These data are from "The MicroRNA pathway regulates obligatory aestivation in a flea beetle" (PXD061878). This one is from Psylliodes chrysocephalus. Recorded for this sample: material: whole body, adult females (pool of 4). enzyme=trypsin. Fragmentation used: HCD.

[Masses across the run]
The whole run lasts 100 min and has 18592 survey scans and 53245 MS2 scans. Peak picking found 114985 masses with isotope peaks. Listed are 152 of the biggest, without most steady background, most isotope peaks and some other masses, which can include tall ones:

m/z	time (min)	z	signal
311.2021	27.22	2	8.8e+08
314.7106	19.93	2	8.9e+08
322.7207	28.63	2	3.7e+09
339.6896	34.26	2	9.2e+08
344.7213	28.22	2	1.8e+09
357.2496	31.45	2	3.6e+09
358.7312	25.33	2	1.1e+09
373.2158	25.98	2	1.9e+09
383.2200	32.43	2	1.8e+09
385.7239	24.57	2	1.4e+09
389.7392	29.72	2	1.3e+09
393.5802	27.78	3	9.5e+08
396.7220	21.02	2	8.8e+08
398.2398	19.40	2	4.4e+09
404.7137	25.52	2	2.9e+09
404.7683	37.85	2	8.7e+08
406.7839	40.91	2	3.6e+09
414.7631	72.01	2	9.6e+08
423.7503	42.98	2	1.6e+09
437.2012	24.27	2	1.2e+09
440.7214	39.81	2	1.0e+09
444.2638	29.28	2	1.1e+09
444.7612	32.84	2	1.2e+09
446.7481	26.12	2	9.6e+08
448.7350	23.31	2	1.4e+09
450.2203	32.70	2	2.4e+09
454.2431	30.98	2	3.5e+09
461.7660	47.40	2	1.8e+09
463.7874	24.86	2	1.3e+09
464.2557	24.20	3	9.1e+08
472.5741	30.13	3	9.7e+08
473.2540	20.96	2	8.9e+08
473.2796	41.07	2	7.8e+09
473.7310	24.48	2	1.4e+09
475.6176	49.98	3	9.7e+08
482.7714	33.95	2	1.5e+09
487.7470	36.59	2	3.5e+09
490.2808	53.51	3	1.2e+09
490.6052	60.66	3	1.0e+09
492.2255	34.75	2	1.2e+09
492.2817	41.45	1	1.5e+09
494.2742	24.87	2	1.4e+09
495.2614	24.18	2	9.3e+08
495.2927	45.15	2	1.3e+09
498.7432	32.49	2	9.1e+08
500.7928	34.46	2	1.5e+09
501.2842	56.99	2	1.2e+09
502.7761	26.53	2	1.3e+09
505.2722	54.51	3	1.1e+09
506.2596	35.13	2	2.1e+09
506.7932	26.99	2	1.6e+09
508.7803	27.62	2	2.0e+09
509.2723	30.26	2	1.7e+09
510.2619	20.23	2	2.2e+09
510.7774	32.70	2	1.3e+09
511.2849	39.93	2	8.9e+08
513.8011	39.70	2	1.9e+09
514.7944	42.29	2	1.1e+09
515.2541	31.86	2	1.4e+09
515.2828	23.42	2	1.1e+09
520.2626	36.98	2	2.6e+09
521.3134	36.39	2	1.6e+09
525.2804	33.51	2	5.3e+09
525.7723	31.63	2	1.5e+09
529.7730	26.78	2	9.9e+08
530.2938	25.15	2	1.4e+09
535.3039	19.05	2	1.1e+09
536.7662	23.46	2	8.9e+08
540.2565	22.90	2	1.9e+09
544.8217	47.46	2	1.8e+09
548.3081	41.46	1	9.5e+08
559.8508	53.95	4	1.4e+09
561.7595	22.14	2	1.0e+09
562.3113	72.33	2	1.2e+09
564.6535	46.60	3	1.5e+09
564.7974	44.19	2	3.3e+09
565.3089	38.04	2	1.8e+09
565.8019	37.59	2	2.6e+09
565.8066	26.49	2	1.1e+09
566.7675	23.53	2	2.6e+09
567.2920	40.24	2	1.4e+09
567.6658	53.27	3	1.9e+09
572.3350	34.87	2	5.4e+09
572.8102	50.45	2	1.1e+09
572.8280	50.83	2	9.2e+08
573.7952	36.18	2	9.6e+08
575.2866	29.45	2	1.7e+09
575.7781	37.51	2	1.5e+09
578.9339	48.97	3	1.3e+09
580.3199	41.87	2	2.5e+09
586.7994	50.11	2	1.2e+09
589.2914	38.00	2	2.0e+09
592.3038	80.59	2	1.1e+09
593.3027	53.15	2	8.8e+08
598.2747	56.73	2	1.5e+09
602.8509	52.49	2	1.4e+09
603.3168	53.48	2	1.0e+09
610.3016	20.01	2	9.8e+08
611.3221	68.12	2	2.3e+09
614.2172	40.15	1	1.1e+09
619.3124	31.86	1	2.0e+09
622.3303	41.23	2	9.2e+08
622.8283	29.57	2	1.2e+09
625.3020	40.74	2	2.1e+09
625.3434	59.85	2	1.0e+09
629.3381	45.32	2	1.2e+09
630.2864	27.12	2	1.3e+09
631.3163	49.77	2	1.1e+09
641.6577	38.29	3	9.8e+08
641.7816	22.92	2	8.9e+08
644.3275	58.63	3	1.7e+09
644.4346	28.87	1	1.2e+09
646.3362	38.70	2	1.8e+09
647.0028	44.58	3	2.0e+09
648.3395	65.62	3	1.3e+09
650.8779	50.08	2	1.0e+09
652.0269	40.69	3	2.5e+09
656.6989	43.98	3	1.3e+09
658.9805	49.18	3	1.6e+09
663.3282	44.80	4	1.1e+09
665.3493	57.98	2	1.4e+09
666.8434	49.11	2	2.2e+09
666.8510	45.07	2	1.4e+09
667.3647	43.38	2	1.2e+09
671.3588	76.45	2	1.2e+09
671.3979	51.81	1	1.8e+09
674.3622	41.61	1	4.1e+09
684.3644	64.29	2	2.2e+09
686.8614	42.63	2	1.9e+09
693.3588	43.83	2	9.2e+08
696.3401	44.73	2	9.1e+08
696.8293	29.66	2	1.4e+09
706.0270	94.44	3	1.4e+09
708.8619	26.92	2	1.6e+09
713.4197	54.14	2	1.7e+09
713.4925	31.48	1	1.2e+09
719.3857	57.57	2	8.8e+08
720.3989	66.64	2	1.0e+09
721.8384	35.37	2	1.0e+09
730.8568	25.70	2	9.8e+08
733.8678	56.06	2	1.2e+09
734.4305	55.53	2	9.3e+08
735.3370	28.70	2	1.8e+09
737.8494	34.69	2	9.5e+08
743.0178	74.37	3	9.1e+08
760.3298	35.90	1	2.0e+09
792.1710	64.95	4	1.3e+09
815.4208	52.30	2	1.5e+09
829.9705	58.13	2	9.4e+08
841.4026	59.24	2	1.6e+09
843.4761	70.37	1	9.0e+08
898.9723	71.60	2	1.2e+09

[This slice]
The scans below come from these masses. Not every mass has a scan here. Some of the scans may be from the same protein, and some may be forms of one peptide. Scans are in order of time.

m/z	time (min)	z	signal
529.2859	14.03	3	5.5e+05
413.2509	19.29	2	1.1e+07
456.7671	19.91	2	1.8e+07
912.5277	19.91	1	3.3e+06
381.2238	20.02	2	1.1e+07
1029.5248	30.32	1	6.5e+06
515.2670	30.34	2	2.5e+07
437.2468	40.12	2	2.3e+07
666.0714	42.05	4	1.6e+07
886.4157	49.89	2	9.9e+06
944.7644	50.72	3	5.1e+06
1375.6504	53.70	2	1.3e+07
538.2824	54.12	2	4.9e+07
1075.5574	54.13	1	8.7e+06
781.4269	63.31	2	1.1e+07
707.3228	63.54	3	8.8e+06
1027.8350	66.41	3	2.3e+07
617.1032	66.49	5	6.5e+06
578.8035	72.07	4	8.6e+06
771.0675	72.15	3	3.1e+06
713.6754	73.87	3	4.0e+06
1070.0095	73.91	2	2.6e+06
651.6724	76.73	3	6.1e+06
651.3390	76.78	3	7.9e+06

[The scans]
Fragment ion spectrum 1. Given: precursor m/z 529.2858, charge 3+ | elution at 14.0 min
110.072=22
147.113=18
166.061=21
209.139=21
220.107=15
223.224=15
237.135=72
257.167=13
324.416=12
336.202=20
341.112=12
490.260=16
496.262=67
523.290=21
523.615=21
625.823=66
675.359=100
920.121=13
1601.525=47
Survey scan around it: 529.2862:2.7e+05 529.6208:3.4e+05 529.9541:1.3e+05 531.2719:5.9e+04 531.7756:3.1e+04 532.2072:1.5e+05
Putative peptide: no peptide assigned

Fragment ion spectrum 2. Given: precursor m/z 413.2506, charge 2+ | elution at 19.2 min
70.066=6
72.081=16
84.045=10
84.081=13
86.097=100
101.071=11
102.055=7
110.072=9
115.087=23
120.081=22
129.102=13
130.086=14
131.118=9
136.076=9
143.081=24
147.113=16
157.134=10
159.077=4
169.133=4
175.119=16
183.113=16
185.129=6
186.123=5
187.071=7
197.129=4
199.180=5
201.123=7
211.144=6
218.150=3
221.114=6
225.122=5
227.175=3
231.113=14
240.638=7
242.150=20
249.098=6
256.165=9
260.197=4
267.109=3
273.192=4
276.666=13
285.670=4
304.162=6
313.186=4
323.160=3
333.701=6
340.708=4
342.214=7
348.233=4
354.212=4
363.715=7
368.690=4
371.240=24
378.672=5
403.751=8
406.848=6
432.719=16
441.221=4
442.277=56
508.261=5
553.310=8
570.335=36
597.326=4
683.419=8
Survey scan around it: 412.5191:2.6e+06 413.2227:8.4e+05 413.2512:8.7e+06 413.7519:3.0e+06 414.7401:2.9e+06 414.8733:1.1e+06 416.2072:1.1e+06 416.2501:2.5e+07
Putative peptide: AALQAPVR (confident)
Explained peaks: 70.066 = immonium P, 72.081 = immonium V, 84.045 = immonium Q-NH3, 86.097 = immonium L/I, 101.071 = immonium Q, 115.087 = a2, 143.081 = b2, 157.134 = int AL-CO, 169.133 = int PV-CO, 175.119 = y1, 185.129 = int AL, 197.129 = int PV, 242.150 = int LQ, 256.165 = b3, 285.670 = y5++, 313.186 = int ALQ, 333.701 = y6-NH3++, 342.214 = y6++, 354.212 = y3-NH3, 371.240 = y3, 442.277 = y4, 553.310 = y5-NH3, 570.335 = y5, 683.419 = y6

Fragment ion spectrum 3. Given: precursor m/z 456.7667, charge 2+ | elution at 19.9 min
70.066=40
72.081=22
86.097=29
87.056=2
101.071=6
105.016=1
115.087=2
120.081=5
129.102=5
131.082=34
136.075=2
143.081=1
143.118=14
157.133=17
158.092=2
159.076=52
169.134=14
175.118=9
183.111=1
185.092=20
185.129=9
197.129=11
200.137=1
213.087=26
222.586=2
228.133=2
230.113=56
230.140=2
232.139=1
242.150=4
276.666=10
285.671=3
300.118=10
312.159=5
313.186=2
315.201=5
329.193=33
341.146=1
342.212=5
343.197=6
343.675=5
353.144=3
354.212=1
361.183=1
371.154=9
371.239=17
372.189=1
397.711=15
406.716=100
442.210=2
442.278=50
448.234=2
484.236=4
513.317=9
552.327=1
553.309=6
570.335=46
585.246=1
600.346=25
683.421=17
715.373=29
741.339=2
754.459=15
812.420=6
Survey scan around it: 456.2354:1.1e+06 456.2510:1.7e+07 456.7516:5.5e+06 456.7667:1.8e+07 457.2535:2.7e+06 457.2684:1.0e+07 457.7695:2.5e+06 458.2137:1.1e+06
Compared with scan 2, this peptide measures about 87.03 Da heavier. Shared peaks include that scan's y1, y3, y4, y5, y5++, y6 and y6++. Moved by the same mass: scan 2's b2 to 230.113 (b3 here), b3 to 343.197 (b4 here).
Putative peptide: SAALQAPVR (confident)
Explained peaks: 70.066 = immonium P, 72.081 = immonium V, 86.097 = immonium L/I, 101.071 = immonium Q, 115.087 = int AA-CO, 131.082 = a2, 143.081 = int AA, 157.133 = int AL-CO, 158.092 = y1-NH3, 159.076 = b2, 175.118 = y1, 185.129 = int AL, 230.113 = b3, 242.150 = int LQ, 285.671 = y5++, 313.186 = int ALQ, 315.201 = a4, 342.212 = y6++, 343.197 = b4, 354.212 = y3-NH3, 371.239 = y3, 442.278 = y4, 553.309 = y5-NH3, 570.335 = y5, 683.421 = y6, 754.459 = y7
Apparently also in the isolation window: VPDSAIPGR/2 at m/z 456.25, with 197.129 = b2, 232.139 = y2, 329.193 = y3, 513.317 = y5, 600.346 = y6, 715.373 = y7

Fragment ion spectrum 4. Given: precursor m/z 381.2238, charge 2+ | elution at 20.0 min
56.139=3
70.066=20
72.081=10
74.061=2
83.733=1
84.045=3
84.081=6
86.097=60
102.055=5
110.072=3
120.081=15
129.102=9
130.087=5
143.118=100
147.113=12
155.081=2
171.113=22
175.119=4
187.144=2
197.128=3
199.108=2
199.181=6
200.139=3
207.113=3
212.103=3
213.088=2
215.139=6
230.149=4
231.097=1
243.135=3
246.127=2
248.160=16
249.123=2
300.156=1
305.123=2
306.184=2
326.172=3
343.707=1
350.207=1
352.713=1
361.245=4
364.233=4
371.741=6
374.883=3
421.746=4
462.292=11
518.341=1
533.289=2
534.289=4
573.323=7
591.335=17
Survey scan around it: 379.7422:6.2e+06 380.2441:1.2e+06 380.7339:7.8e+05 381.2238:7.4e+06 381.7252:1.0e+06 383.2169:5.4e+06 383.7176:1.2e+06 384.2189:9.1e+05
Putative peptide: GLETLTK (confident)
Explained peaks: 74.061 = immonium T, 84.045 = immonium E-H2O, 84.081 = immonium K-NH3, 86.097 = immonium L/I, 102.055 = immonium E, 129.102 = y1-H2O, 130.087 = y1-NH3, 143.118 = a2, 147.113 = y1, 171.113 = b2, 187.144 = int TL-CO, 197.128 = int TL-H2O, 213.088 = int ET-H2O, 215.139 = int TL, 230.149 = y2-H2O, 231.097 = int ET, 243.135 = int LE, 248.160 = y2, 300.156 = b3, 343.707 = y6-H2O++, 352.713 = y6++, 361.245 = y3, 462.292 = y4, 573.323 = y5-H2O, 591.335 = y5

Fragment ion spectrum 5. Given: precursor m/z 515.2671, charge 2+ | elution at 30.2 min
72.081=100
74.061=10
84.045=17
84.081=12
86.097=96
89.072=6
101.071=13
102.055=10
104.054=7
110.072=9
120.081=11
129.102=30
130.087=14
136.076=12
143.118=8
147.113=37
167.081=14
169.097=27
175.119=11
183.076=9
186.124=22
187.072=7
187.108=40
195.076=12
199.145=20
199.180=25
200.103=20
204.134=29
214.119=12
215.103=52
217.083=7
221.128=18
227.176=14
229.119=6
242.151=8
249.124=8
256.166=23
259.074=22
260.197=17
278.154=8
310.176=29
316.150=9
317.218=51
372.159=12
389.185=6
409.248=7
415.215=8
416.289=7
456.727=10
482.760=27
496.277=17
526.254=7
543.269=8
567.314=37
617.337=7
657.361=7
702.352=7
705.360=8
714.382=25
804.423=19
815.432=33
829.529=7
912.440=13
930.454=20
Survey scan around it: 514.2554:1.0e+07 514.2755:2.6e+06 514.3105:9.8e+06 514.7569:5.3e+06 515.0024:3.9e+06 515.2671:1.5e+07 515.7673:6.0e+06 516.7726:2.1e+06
Putative peptide: VDTFASVYK (confident)
Explained peaks: 72.081 = immonium V, 74.061 = immonium T, 84.081 = immonium K-NH3, 120.081 = immonium F, 129.102 = y1-H2O, 130.087 = y1-NH3, 136.076 = immonium Y, 147.113 = y1, 187.108 = a2, 215.103 = b2, 310.176 = y2, 316.150 = b3, 409.248 = y3, 456.727 = y8-H2O++, 496.277 = y4, 567.314 = y5, 702.352 = b7-H2O, 714.382 = y6, 815.432 = y7, 912.440 = y8-H2O, 930.454 = y8

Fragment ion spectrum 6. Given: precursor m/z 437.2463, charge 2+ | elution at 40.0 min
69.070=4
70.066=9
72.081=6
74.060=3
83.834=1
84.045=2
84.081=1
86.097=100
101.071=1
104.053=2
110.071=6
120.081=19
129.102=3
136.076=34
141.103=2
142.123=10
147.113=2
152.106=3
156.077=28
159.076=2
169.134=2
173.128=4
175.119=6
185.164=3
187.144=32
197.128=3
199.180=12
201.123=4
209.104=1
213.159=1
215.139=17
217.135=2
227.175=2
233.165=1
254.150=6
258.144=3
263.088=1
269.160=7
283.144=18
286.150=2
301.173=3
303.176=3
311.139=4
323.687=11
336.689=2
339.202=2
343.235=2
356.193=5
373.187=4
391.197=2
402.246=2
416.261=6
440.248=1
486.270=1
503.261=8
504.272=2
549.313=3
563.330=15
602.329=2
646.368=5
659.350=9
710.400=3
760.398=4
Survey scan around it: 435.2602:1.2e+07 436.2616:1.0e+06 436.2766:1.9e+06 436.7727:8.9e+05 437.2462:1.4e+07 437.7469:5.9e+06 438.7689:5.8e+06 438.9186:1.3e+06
Putative peptide: LTGVAEQR (leaning)
Explained peaks: 72.081 = immonium V, 74.060 = immonium T, 84.045 = immonium E-H2O, 86.097 = immonium L/I, 101.071 = immonium Q, 159.076 = int TG, 175.119 = y1, 187.144 = a2, 197.128 = b2-H2O, 215.139 = b2, 254.150 = b3-H2O, 258.144 = int TGV, 286.150 = y2-NH3, 303.176 = y2, 503.261 = y4, 602.329 = y5, 659.350 = y6, 760.398 = y7

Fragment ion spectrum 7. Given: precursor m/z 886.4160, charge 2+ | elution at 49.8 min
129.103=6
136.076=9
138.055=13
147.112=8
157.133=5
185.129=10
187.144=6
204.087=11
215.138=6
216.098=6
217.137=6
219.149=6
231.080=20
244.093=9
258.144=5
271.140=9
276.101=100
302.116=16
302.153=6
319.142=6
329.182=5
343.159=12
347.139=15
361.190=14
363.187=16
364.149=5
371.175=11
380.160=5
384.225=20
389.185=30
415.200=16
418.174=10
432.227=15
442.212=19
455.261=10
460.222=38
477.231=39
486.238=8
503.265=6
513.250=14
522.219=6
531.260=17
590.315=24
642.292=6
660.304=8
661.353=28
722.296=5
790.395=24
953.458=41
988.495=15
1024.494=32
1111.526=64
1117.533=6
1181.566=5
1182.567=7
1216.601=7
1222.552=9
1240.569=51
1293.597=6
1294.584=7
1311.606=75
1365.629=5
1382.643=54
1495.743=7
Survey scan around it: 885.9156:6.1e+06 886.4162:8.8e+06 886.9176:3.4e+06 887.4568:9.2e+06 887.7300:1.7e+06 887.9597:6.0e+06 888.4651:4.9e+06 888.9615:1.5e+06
Putative peptide: SGMLAAESAYEALNSEK with an M+1 precursor (confident)
Explained peaks: 129.103 = y1-H2O, 136.076 = immonium Y, 147.112 = y1, 157.133 = int LA-CO, 185.129 = int LA, 258.144 = y2-H2O, 276.101 = b3, 302.153 = int GML, 361.190 = a4, 363.187 = y3, 364.149 = int AYE, 371.175 = b4-H2O, 389.185 = b4, 432.227 = a5, 442.212 = b5-H2O, 460.222 = b5, 477.231 = y4, 503.265 = a6, 513.250 = b6-H2O, 531.260 = b6, 590.315 = y5, 642.292 = b7-H2O, 660.304 = b7, 661.353 = y6, 790.395 = y7, 953.458 = y8, 1024.494 = y9, 1111.526 = y10, 1222.552 = y11-H2O, 1240.569 = y11, 1293.597 = y12-H2O, 1311.606 = y12, 1365.629 = y13-NH3, 1382.643 = y13

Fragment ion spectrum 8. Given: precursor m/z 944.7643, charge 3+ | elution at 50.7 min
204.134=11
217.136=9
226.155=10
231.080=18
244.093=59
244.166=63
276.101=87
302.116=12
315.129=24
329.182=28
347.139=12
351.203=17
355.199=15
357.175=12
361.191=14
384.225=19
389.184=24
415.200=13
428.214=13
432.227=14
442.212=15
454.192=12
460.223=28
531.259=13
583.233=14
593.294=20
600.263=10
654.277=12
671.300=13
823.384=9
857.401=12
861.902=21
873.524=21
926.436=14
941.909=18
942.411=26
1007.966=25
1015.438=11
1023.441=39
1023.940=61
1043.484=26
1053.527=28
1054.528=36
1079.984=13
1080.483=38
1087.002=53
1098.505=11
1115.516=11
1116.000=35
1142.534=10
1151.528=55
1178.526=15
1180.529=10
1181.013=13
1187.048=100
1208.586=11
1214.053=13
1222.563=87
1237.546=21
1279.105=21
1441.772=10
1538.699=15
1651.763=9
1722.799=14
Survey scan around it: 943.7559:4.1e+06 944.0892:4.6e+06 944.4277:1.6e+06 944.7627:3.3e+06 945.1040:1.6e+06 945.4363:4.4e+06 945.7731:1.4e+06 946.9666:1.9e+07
Putative peptide: SGMLAAESAYEALNSEKQETEGYEPK (confident)
Explained peaks: 226.155 = y2-H2O, 244.166 = y2, 276.101 = b3, 355.199 = y3-H2O, 361.191 = a4, 389.184 = b4, 428.214 = int EALN, 432.227 = a5, 442.212 = b5-H2O, 460.223 = b5, 531.259 = b6, 593.294 = y5, 823.384 = y7, 926.436 = y16++, 1007.966 = y17++, 1043.484 = y18++, 1080.483 = y9, 1087.002 = y19++, 1151.528 = y20++, 1178.526 = y21-NH3++, 1187.048 = y21++, 1208.586 = y10, 1214.053 = y22-NH3++, 1222.563 = y22++, 1279.105 = y23++, 1538.699 = y13

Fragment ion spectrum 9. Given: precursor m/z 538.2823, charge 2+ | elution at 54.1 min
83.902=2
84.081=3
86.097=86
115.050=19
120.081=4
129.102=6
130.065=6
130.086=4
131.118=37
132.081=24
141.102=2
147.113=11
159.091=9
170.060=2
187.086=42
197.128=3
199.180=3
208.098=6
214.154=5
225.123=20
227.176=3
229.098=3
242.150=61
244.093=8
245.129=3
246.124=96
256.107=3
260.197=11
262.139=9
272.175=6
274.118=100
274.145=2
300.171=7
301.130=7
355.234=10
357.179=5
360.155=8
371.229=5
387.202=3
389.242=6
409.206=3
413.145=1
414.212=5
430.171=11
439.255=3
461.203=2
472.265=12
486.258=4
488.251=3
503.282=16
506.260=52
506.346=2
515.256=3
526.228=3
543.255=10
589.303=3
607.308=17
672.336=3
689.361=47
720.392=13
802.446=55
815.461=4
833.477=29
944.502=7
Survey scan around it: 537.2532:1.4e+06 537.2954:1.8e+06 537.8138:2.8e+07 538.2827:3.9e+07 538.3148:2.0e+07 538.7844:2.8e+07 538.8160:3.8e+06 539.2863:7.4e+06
Putative peptide: SWIWNELK (confident)
Explained peaks: 84.081 = immonium K-NH3, 86.097 = immonium L/I, 129.102 = y1-H2O, 130.086 = y1-NH3, 147.113 = y1, 159.091 = immonium W, 244.093 = int NE, 246.124 = a2, 256.107 = b2-H2O, 260.197 = y2, 272.175 = int WI-CO, 274.118 = b2, 300.171 = int WI, 301.130 = int WN, 357.179 = int NEL, 371.229 = y3-H2O, 387.202 = b3, 389.242 = y3, 414.212 = int IWN, 430.171 = int WNE, 486.258 = y4-NH3, 503.282 = y4, 543.255 = int IWNE, 672.336 = y5-NH3, 689.361 = y5, 802.446 = y6
Apparently also in the isolation window: LQLLTPFDK/2 at m/z 537.81, with 242.150 = b2, 262.139 = y2, 355.234 = b3, 409.206 = y3, 506.260 = y4, 607.308 = y5, 720.392 = y6, 833.477 = y7

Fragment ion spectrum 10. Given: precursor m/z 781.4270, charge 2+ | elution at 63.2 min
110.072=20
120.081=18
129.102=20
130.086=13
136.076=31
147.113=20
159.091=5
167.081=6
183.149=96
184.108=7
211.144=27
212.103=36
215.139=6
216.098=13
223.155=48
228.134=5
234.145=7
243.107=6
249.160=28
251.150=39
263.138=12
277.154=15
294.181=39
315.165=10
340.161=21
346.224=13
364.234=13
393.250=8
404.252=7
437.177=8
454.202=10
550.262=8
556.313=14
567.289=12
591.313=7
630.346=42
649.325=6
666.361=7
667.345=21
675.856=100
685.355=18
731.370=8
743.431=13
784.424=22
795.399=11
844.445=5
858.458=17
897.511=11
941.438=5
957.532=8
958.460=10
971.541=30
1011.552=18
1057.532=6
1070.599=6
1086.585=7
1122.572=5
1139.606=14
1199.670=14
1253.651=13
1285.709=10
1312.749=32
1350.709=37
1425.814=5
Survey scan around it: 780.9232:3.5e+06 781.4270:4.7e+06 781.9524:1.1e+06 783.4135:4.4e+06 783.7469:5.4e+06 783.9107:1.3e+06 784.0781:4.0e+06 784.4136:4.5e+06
Putative peptide: YLTNVLDIPEGISK (confident)
Explained peaks: 129.102 = y1-H2O, 130.086 = y1-NH3, 136.076 = immonium Y, 147.113 = y1, 234.145 = y2, 249.160 = a2, 277.154 = b2, 315.165 = int TNV, 404.252 = y4, 591.313 = b5, 630.346 = y6, 743.431 = y7, 858.458 = y8, 971.541 = y9, 1011.552 = b9-H2O, 1070.599 = y10, 1285.709 = y12

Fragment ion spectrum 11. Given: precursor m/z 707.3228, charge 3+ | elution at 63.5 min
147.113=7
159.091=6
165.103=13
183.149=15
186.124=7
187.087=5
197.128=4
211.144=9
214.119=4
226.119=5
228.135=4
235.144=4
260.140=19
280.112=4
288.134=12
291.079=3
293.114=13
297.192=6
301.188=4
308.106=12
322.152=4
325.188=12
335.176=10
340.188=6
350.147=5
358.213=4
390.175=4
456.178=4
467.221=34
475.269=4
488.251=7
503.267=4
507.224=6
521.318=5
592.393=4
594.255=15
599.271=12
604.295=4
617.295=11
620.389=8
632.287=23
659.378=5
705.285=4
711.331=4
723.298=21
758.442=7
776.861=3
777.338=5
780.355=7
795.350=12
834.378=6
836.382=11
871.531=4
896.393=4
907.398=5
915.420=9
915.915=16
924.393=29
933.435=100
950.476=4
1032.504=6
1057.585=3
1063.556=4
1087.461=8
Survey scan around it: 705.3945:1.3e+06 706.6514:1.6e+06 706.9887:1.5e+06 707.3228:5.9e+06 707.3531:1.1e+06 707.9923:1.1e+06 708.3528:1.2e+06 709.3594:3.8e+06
Putative peptide: FC[Carbamidomethyl]PAGVYEYVPLESGDGMK with an M+1 precursor (confident)
Explained peaks: 147.113 = y1, 183.149 = int PL-CO, 197.128 = int VP, 211.144 = int PL, 226.119 = int PAG, 228.135 = int AGV, 280.112 = a2, 293.114 = int YE, 308.106 = b2, 325.188 = int PAGV, 335.176 = y3, 340.188 = int PLE, 456.178 = int YEY, 467.221 = y9++, 488.251 = int PAGVY, 507.224 = y5, 594.255 = y6, 599.271 = int PLESGD, 604.295 = a6, 617.295 = int PAGVYE, 632.287 = b6, 705.285 = y7-H2O, 723.298 = y7, 777.338 = b7-H2O, 795.350 = b7, 836.382 = y8, 896.393 = a8, 915.420 = y9-H2O, 924.393 = b8, 933.435 = y9, 1032.504 = y10, 1087.461 = b9

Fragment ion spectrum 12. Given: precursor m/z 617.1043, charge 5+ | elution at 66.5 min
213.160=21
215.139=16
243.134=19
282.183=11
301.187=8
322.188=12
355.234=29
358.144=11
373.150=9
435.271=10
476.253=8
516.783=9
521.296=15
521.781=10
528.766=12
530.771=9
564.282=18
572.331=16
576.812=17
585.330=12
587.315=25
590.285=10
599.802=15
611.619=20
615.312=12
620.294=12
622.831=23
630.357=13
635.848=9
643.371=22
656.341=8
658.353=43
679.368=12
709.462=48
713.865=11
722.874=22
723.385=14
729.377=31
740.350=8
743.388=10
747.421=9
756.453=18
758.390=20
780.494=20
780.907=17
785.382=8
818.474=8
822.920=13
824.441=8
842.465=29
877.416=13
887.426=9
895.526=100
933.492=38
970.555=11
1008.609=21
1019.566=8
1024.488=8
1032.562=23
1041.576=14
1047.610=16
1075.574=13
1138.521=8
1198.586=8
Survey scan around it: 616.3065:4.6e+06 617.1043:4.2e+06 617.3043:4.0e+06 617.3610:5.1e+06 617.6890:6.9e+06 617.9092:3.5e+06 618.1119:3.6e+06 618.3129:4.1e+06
Putative peptide: LFQHSTYFNTPMEQSTQADVLAHLFR (leaning)
Explained peaks: 322.188 = y2, 358.144 = int PME, 435.271 = y3, 521.296 = y9++, 572.331 = y4, 576.812 = y10-NH3++, 585.330 = y10++, 620.294 = b10++, 635.848 = y11++, 643.371 = y5, 679.368 = y12++, 743.388 = y13++, 756.453 = y6, 877.416 = b7, 970.555 = y8, 1024.488 = b8, 1041.576 = y9, 1138.521 = b9

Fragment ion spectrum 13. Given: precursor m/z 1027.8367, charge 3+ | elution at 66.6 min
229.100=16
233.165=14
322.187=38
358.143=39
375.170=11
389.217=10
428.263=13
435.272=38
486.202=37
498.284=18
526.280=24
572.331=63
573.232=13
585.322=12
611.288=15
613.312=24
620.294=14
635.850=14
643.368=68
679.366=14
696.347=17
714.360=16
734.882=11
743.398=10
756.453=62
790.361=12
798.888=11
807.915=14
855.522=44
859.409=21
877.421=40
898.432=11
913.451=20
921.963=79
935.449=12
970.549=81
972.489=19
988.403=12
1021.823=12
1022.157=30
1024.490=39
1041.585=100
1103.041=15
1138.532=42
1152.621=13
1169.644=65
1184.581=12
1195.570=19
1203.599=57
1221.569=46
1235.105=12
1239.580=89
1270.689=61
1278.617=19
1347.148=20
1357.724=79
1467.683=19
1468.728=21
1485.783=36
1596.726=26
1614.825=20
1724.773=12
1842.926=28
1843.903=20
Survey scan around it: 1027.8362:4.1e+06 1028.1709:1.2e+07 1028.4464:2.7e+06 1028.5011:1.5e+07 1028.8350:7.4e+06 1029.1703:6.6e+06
Putative peptide: LFQHSTYFNTPMEQSTQADVLAHLFR (leaning)
Explained peaks: 229.100 = int PM, 233.165 = a2, 322.187 = y2, 358.143 = int PME, 389.217 = b3, 428.263 = y7++, 435.272 = y3, 486.202 = int PMEQ, 498.284 = a4, 526.280 = b4, 572.331 = y4, 573.232 = int PMEQS, 585.322 = y10++, 611.288 = b10-H2O++, 613.312 = b5, 620.294 = b10++, 635.850 = y11++, 643.368 = y5, 679.366 = y12++, 696.347 = b6-H2O, 714.360 = b6, 734.882 = y13-NH3++, 743.398 = y13++, 756.453 = y6, 807.915 = y14++, 855.522 = y7, 859.409 = b7-H2O, 877.421 = b7, 898.432 = y23+++, 913.451 = y16-NH3++, 921.963 = y16++, 970.549 = y8, 972.489 = y17++, 1021.823 = precursor-H2O+++, 1022.157 = precursor-NH3+++, 1024.490 = b8, 1041.585 = y9, 1103.041 = y19++, 1138.532 = b9, 1152.621 = y10-NH3, 1169.644 = y10, 1184.581 = y20++, 1221.569 = b10-H2O, 1235.105 = y21++, 1239.580 = b10, 1270.689 = y11, 1278.617 = y22++, 1347.148 = y23++, 1357.724 = y12, 1467.683 = b12, 1485.783 = y13, 1596.726 = b13, 1614.825 = y14, 1724.773 = b14, 1842.926 = y16

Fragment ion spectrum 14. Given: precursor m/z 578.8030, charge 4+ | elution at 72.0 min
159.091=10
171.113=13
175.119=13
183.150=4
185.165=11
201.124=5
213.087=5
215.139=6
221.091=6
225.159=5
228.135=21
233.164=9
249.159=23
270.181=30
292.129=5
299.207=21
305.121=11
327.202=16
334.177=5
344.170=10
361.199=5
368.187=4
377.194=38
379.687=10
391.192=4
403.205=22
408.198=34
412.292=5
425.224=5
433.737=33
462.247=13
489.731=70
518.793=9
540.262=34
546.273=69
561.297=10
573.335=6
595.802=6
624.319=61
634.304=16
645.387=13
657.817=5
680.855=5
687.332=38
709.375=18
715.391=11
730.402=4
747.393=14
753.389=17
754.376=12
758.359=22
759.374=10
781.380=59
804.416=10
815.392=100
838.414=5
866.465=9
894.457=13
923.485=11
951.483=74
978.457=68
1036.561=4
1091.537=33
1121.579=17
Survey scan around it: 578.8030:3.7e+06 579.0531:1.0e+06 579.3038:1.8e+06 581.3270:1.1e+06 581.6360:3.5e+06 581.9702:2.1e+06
Putative peptide: FGRWSFLGLGVLYGAFHNNR with an M+1 precursor (confident)
Explained peaks: 159.091 = immonium W, 171.113 = int LG, 175.119 = y1, 221.091 = int YG, 228.135 = int GLG, 270.181 = int LGV, 292.129 = int YGA, 327.202 = int GLGV, 334.177 = int LYG, 344.170 = y5++, 361.199 = b3, 379.687 = y6++, 391.192 = b6++, 403.205 = y3, 408.198 = y7++, 489.731 = y8++, 540.262 = y4, 546.273 = y9++, 561.297 = b10++, 595.802 = y10++, 624.319 = y11++, 634.304 = b5, 680.855 = y12++, 687.332 = y5, 709.375 = y13++, 758.359 = y6, 781.380 = b6, 804.416 = b15-NH3++, 815.392 = y7, 866.465 = a7, 894.457 = b7, 923.485 = a8, 951.483 = b8, 978.457 = y8, 1091.537 = y9, 1121.579 = b10

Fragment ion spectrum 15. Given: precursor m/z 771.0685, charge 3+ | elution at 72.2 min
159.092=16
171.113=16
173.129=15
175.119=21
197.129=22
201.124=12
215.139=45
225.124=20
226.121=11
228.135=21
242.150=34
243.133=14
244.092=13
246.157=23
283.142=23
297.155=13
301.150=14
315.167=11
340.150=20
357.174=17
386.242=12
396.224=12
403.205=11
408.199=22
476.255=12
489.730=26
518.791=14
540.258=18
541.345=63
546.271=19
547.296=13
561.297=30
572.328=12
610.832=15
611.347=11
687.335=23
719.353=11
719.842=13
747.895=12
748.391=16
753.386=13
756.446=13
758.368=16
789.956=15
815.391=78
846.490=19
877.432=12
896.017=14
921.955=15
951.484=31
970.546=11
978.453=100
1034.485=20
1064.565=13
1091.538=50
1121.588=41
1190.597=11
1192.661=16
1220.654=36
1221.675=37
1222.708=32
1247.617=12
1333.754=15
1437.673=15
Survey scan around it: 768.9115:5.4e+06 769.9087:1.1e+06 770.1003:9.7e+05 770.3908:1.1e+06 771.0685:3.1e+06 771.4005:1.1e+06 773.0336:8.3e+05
Putative peptide: FGRWSFLGLGVLYGAFHNNR (confident)
Explained peaks: 159.092 = immonium W, 171.113 = int LG, 175.119 = y1, 228.135 = int GLG, 403.205 = y3, 408.199 = y7++, 489.730 = y8++, 540.258 = y4, 546.271 = y9++, 561.297 = b10++, 610.832 = b11++, 687.335 = y5, 758.368 = y6, 815.391 = y7, 877.432 = b7-NH3, 951.484 = b8, 978.453 = y8, 1064.565 = b9, 1091.538 = y9, 1121.588 = b10, 1190.597 = y10, 1192.661 = a11, 1220.654 = b11, 1247.617 = y11, 1333.754 = b12

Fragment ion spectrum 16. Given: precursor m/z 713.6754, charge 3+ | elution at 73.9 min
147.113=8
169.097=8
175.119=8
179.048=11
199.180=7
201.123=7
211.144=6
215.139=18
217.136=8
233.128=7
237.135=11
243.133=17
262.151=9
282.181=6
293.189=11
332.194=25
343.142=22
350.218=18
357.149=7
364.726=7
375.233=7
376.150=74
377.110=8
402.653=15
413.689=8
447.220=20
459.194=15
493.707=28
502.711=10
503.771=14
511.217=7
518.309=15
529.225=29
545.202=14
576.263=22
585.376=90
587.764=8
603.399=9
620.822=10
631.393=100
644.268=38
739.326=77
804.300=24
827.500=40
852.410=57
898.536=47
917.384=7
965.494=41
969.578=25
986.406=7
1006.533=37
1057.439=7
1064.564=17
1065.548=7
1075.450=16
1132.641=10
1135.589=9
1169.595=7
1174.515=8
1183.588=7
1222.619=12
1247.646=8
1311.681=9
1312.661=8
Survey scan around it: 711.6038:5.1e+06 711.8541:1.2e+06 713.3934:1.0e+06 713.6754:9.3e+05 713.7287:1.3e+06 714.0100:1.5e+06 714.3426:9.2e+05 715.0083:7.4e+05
Putative peptide: C[Carbamidomethyl]TDPAVC[Carbamidomethyl]LSAVLLYEDGGAK (confident)
Explained peaks: 147.113 = y1, 201.123 = y2-NH3, 332.194 = y4, 377.110 = b3, 447.220 = y5, 545.202 = b5, 576.263 = y6, 644.268 = b6, 739.326 = y7, 804.300 = b7, 852.410 = y8, 917.384 = b8, 965.494 = y9, 986.406 = b9-H2O, 1057.439 = b10-H2O, 1064.564 = y10, 1075.450 = b10, 1135.589 = y11, 1174.515 = b11, 1222.619 = y12
Apparently also in the isolation window: HVLPALPYDYAALEPIISR/3 at m/z 713.39, with 175.119 = y1, 237.135 = b2, 262.151 = y2, 350.218 = b3, 375.233 = y3, 518.309 = b5, 631.393 = b6, 827.500 = y7, 898.536 = y8, 969.578 = y9, 1006.533 = b9, 1132.641 = y10, 1169.595 = b10

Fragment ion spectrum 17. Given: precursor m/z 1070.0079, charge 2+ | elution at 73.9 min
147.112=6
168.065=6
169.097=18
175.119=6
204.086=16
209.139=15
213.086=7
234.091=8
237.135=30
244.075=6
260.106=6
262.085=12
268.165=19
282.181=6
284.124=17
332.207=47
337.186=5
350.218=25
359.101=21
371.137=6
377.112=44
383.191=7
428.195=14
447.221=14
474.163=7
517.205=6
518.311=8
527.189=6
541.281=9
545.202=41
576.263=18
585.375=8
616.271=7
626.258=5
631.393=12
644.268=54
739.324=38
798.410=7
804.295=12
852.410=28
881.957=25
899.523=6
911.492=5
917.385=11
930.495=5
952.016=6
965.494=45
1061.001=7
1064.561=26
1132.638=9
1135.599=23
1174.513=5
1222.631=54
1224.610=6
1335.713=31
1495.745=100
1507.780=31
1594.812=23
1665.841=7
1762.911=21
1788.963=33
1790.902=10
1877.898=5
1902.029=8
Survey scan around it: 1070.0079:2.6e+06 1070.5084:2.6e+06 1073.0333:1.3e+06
The same neutral mass as scan 16, at another charge and at about the same time. The peaks in common include that scan's y5, y6, y7, y8, y9, y10, y11 and y12.
Putative peptide: C[Carbamidomethyl]TDPAVC[Carbamidomethyl]LSAVLLYEDGGAK (confident)
Explained peaks: 147.112 = y1, 169.097 = int PA, 213.086 = int DP, 234.091 = a2, 244.075 = b2-H2O, 260.106 = int VC[Carbamidomethyl], 262.085 = b2, 268.165 = int PAV, 284.124 = int DPA, 359.101 = b3-H2O, 377.112 = b3, 383.191 = int DPAV, 428.195 = int PAVC[Carbamidomethyl], 447.221 = y5, 474.163 = b4, 517.205 = a5, 527.189 = b5-H2O, 541.281 = int PAVC[Carbamidomethyl]L, 545.202 = b5, 576.263 = y6, 616.271 = a6, 626.258 = b6-H2O, 644.268 = b6, 739.324 = y7, 804.295 = b7, 852.410 = y8, 881.957 = y17++, 917.385 = b8, 965.494 = y9, 1061.001 = precursor-H2O++, 1064.561 = y10, 1135.599 = y11, 1174.513 = b11, 1222.631 = y12, 1335.713 = y13, 1495.745 = y14, 1594.812 = y15, 1665.841 = y16, 1762.911 = y17

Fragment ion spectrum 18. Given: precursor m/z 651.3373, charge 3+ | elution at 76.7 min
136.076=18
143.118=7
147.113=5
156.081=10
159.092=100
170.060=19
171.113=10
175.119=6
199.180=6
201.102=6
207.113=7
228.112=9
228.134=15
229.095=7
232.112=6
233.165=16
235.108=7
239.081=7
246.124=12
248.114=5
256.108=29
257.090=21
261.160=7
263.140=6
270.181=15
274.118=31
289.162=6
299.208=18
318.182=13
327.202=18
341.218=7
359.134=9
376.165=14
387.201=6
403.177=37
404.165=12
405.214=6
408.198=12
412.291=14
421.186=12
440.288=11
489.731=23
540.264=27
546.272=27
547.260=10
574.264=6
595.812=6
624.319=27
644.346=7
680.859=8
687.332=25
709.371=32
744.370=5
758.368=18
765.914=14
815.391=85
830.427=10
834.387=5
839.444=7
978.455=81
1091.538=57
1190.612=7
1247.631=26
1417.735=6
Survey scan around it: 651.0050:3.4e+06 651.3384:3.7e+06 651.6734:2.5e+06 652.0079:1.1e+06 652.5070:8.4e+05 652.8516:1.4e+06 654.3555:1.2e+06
Putative peptide: WSFLGLGVLYGAFHNNR with an M+1 precursor (confident)
Explained peaks: 136.076 = immonium Y, 143.118 = int LG-CO, 159.092 = immonium W, 171.113 = int LG, 175.119 = y1, 207.113 = int SF-CO, 228.134 = int GLG, 229.095 = int NN, 233.165 = int FL-CO, 235.108 = int SF, 246.124 = a2, 256.108 = b2-H2O, 261.160 = int FL, 270.181 = int LGV, 274.118 = b2, 289.162 = y2, 318.182 = int FLG, 327.202 = int GLGV, 341.218 = int LGLG, 403.177 = b3-H2O, 405.214 = int SFLG, 408.198 = y7++, 421.186 = b3, 489.731 = y8++, 540.264 = y4, 546.272 = y9++, 595.812 = y10++, 624.319 = y11++, 680.859 = y12++, 687.332 = y5, 709.371 = y13++, 758.368 = y6, 765.914 = y14++, 815.391 = y7, 839.444 = y15++, 978.455 = y8, 1091.538 = y9, 1190.612 = y10, 1247.631 = y11, 1417.735 = y13

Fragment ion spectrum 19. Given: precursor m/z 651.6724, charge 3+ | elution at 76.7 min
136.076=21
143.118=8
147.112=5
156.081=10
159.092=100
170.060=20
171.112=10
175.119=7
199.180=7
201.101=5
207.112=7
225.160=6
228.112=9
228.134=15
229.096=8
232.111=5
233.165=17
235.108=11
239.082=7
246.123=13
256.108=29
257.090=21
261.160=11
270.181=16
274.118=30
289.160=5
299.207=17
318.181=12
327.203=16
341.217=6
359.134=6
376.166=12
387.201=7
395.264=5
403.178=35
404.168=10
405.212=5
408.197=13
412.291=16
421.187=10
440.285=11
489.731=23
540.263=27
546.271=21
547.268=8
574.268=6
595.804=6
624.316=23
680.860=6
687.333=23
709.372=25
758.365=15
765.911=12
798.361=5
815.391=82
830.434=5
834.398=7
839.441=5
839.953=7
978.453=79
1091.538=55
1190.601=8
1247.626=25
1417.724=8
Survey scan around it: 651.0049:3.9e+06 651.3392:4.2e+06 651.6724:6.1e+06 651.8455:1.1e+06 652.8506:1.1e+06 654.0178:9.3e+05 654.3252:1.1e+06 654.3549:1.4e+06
Putative peptide: WSFLGLGVLYGAFHNNR with an M+2 precursor (confident)
Explained peaks: 136.076 = immonium Y, 143.118 = int LG-CO, 159.092 = immonium W, 171.112 = int LG, 175.119 = y1, 207.112 = int SF-CO, 228.134 = int GLG, 233.165 = int FL-CO, 235.108 = int SF, 246.123 = a2, 256.108 = b2-H2O, 261.160 = int FL, 270.181 = int LGV, 274.118 = b2, 289.160 = y2, 318.181 = int FLG, 327.203 = int GLGV, 341.217 = int LGLG, 403.178 = b3-H2O, 405.212 = int SFLG, 408.197 = y7++, 421.187 = b3, 489.731 = y8++, 540.263 = y4, 546.271 = y9++, 595.804 = y10++, 624.316 = y11++, 680.860 = y12++, 687.333 = y5, 709.372 = y13++, 758.365 = y6, 765.911 = y14++, 798.361 = y7-NH3, 815.391 = y7, 839.441 = y15++, 978.453 = y8, 1091.538 = y9, 1190.601 = y10, 1247.626 = y11, 1417.724 = y13

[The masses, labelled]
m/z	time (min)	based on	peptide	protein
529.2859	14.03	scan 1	unlabelled	-
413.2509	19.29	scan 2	AALQAPVR	ATP synthase F(0) complex subunit e, mitochondrial (A0A9P0CTY7)
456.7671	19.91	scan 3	SAALQAPVR	ATP synthase F(0) complex subunit e, mitochondrial (A0A9P0CTY7)
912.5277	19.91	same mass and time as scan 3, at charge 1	SAALQAPVR	ATP synthase F(0) complex subunit e, mitochondrial (A0A9P0CTY7)
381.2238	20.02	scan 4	GLETLTK	Uncharacterized protein (A0A9P0CR63)
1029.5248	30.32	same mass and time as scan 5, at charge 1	VDTFASVYK	40S ribosomal protein S7 (A0A9P0D264)
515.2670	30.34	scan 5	VDTFASVYK	40S ribosomal protein S7 (A0A9P0D264)
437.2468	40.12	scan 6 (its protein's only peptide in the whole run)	LTGVAEQR (uncertain)	HMG box domain-containing protein (A0A9P0CPR8), if the peptide is right (rests on one peptide)
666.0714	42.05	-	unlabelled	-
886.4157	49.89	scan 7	SGMLAAESAYEALNSEK with an M+1 precursor	Electron transfer flavoprotein-ubiquinone oxidoreductase (A0A9P0CIP4)
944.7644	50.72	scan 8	SGMLAAESAYEALNSEKQETEGYEPK	Electron transfer flavoprotein-ubiquinone oxidoreductase (A0A9P0CIP4)
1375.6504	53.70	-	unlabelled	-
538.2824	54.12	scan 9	SWIWNELK	Electron transfer flavoprotein-ubiquinone oxidoreductase (A0A9P0CIP4)
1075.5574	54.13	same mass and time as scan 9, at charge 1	SWIWNELK	Electron transfer flavoprotein-ubiquinone oxidoreductase (A0A9P0CIP4)
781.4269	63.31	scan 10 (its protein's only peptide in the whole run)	YLTNVLDIPEGISK	Doublecortin domain-containing protein (A0A9P0CX64) (rests on one peptide)
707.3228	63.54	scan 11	FC[Carbamidomethyl]PAGVYEYVPLESGDGMK with an M+1 precursor	Electron transfer flavoprotein-ubiquinone oxidoreductase (A0A9P0CIP4)
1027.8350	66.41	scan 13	LFQHSTYFNTPMEQSTQADVLAHLFR (uncertain)	-
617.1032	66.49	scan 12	LFQHSTYFNTPMEQSTQADVLAHLFR (uncertain)	-
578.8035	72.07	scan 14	FGRWSFLGLGVLYGAFHNNR with an M+1 precursor	ATP synthase F(0) complex subunit e, mitochondrial (A0A9P0CTY7)
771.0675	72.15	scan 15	FGRWSFLGLGVLYGAFHNNR	ATP synthase F(0) complex subunit e, mitochondrial (A0A9P0CTY7)
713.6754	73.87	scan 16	C[Carbamidomethyl]TDPAVC[Carbamidomethyl]LSAVLLYEDGGAK	Uncharacterized protein (A0A9P0CR63)
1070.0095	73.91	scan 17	C[Carbamidomethyl]TDPAVC[Carbamidomethyl]LSAVLLYEDGGAK	Uncharacterized protein (A0A9P0CR63)
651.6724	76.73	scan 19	WSFLGLGVLYGAFHNNR with an M+2 precursor	ATP synthase F(0) complex subunit e, mitochondrial (A0A9P0CTY7)
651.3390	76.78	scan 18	WSFLGLGVLYGAFHNNR with an M+1 precursor	ATP synthase F(0) complex subunit e, mitochondrial (A0A9P0CTY7)

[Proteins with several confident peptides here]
- Scans 2, 3, 14, 15, 18 and 19: 4 peptides of ATP synthase F(0) complex subunit e, mitochondrial (PSYICH_LOCUS9046, A0A9P0CTY7). These scans cover residues 2-10 and 17-36 of its 79 residues.
- Scans 4, 16 and 17: 2 peptides of Uncharacterized protein (PSYICH_LOCUS5298, A0A9P0CR63). These scans cover residues 45-71 of its 146 residues.
- Scans 7, 8, 9 and 11: 4 peptides of Electron transfer flavoprotein-ubiquinone oxidoreductase (PSYICH_LOCUS3853, A0A9P0CIP4). These scans cover residues 389-414, 423-430 and 540-558 of its 597 residues.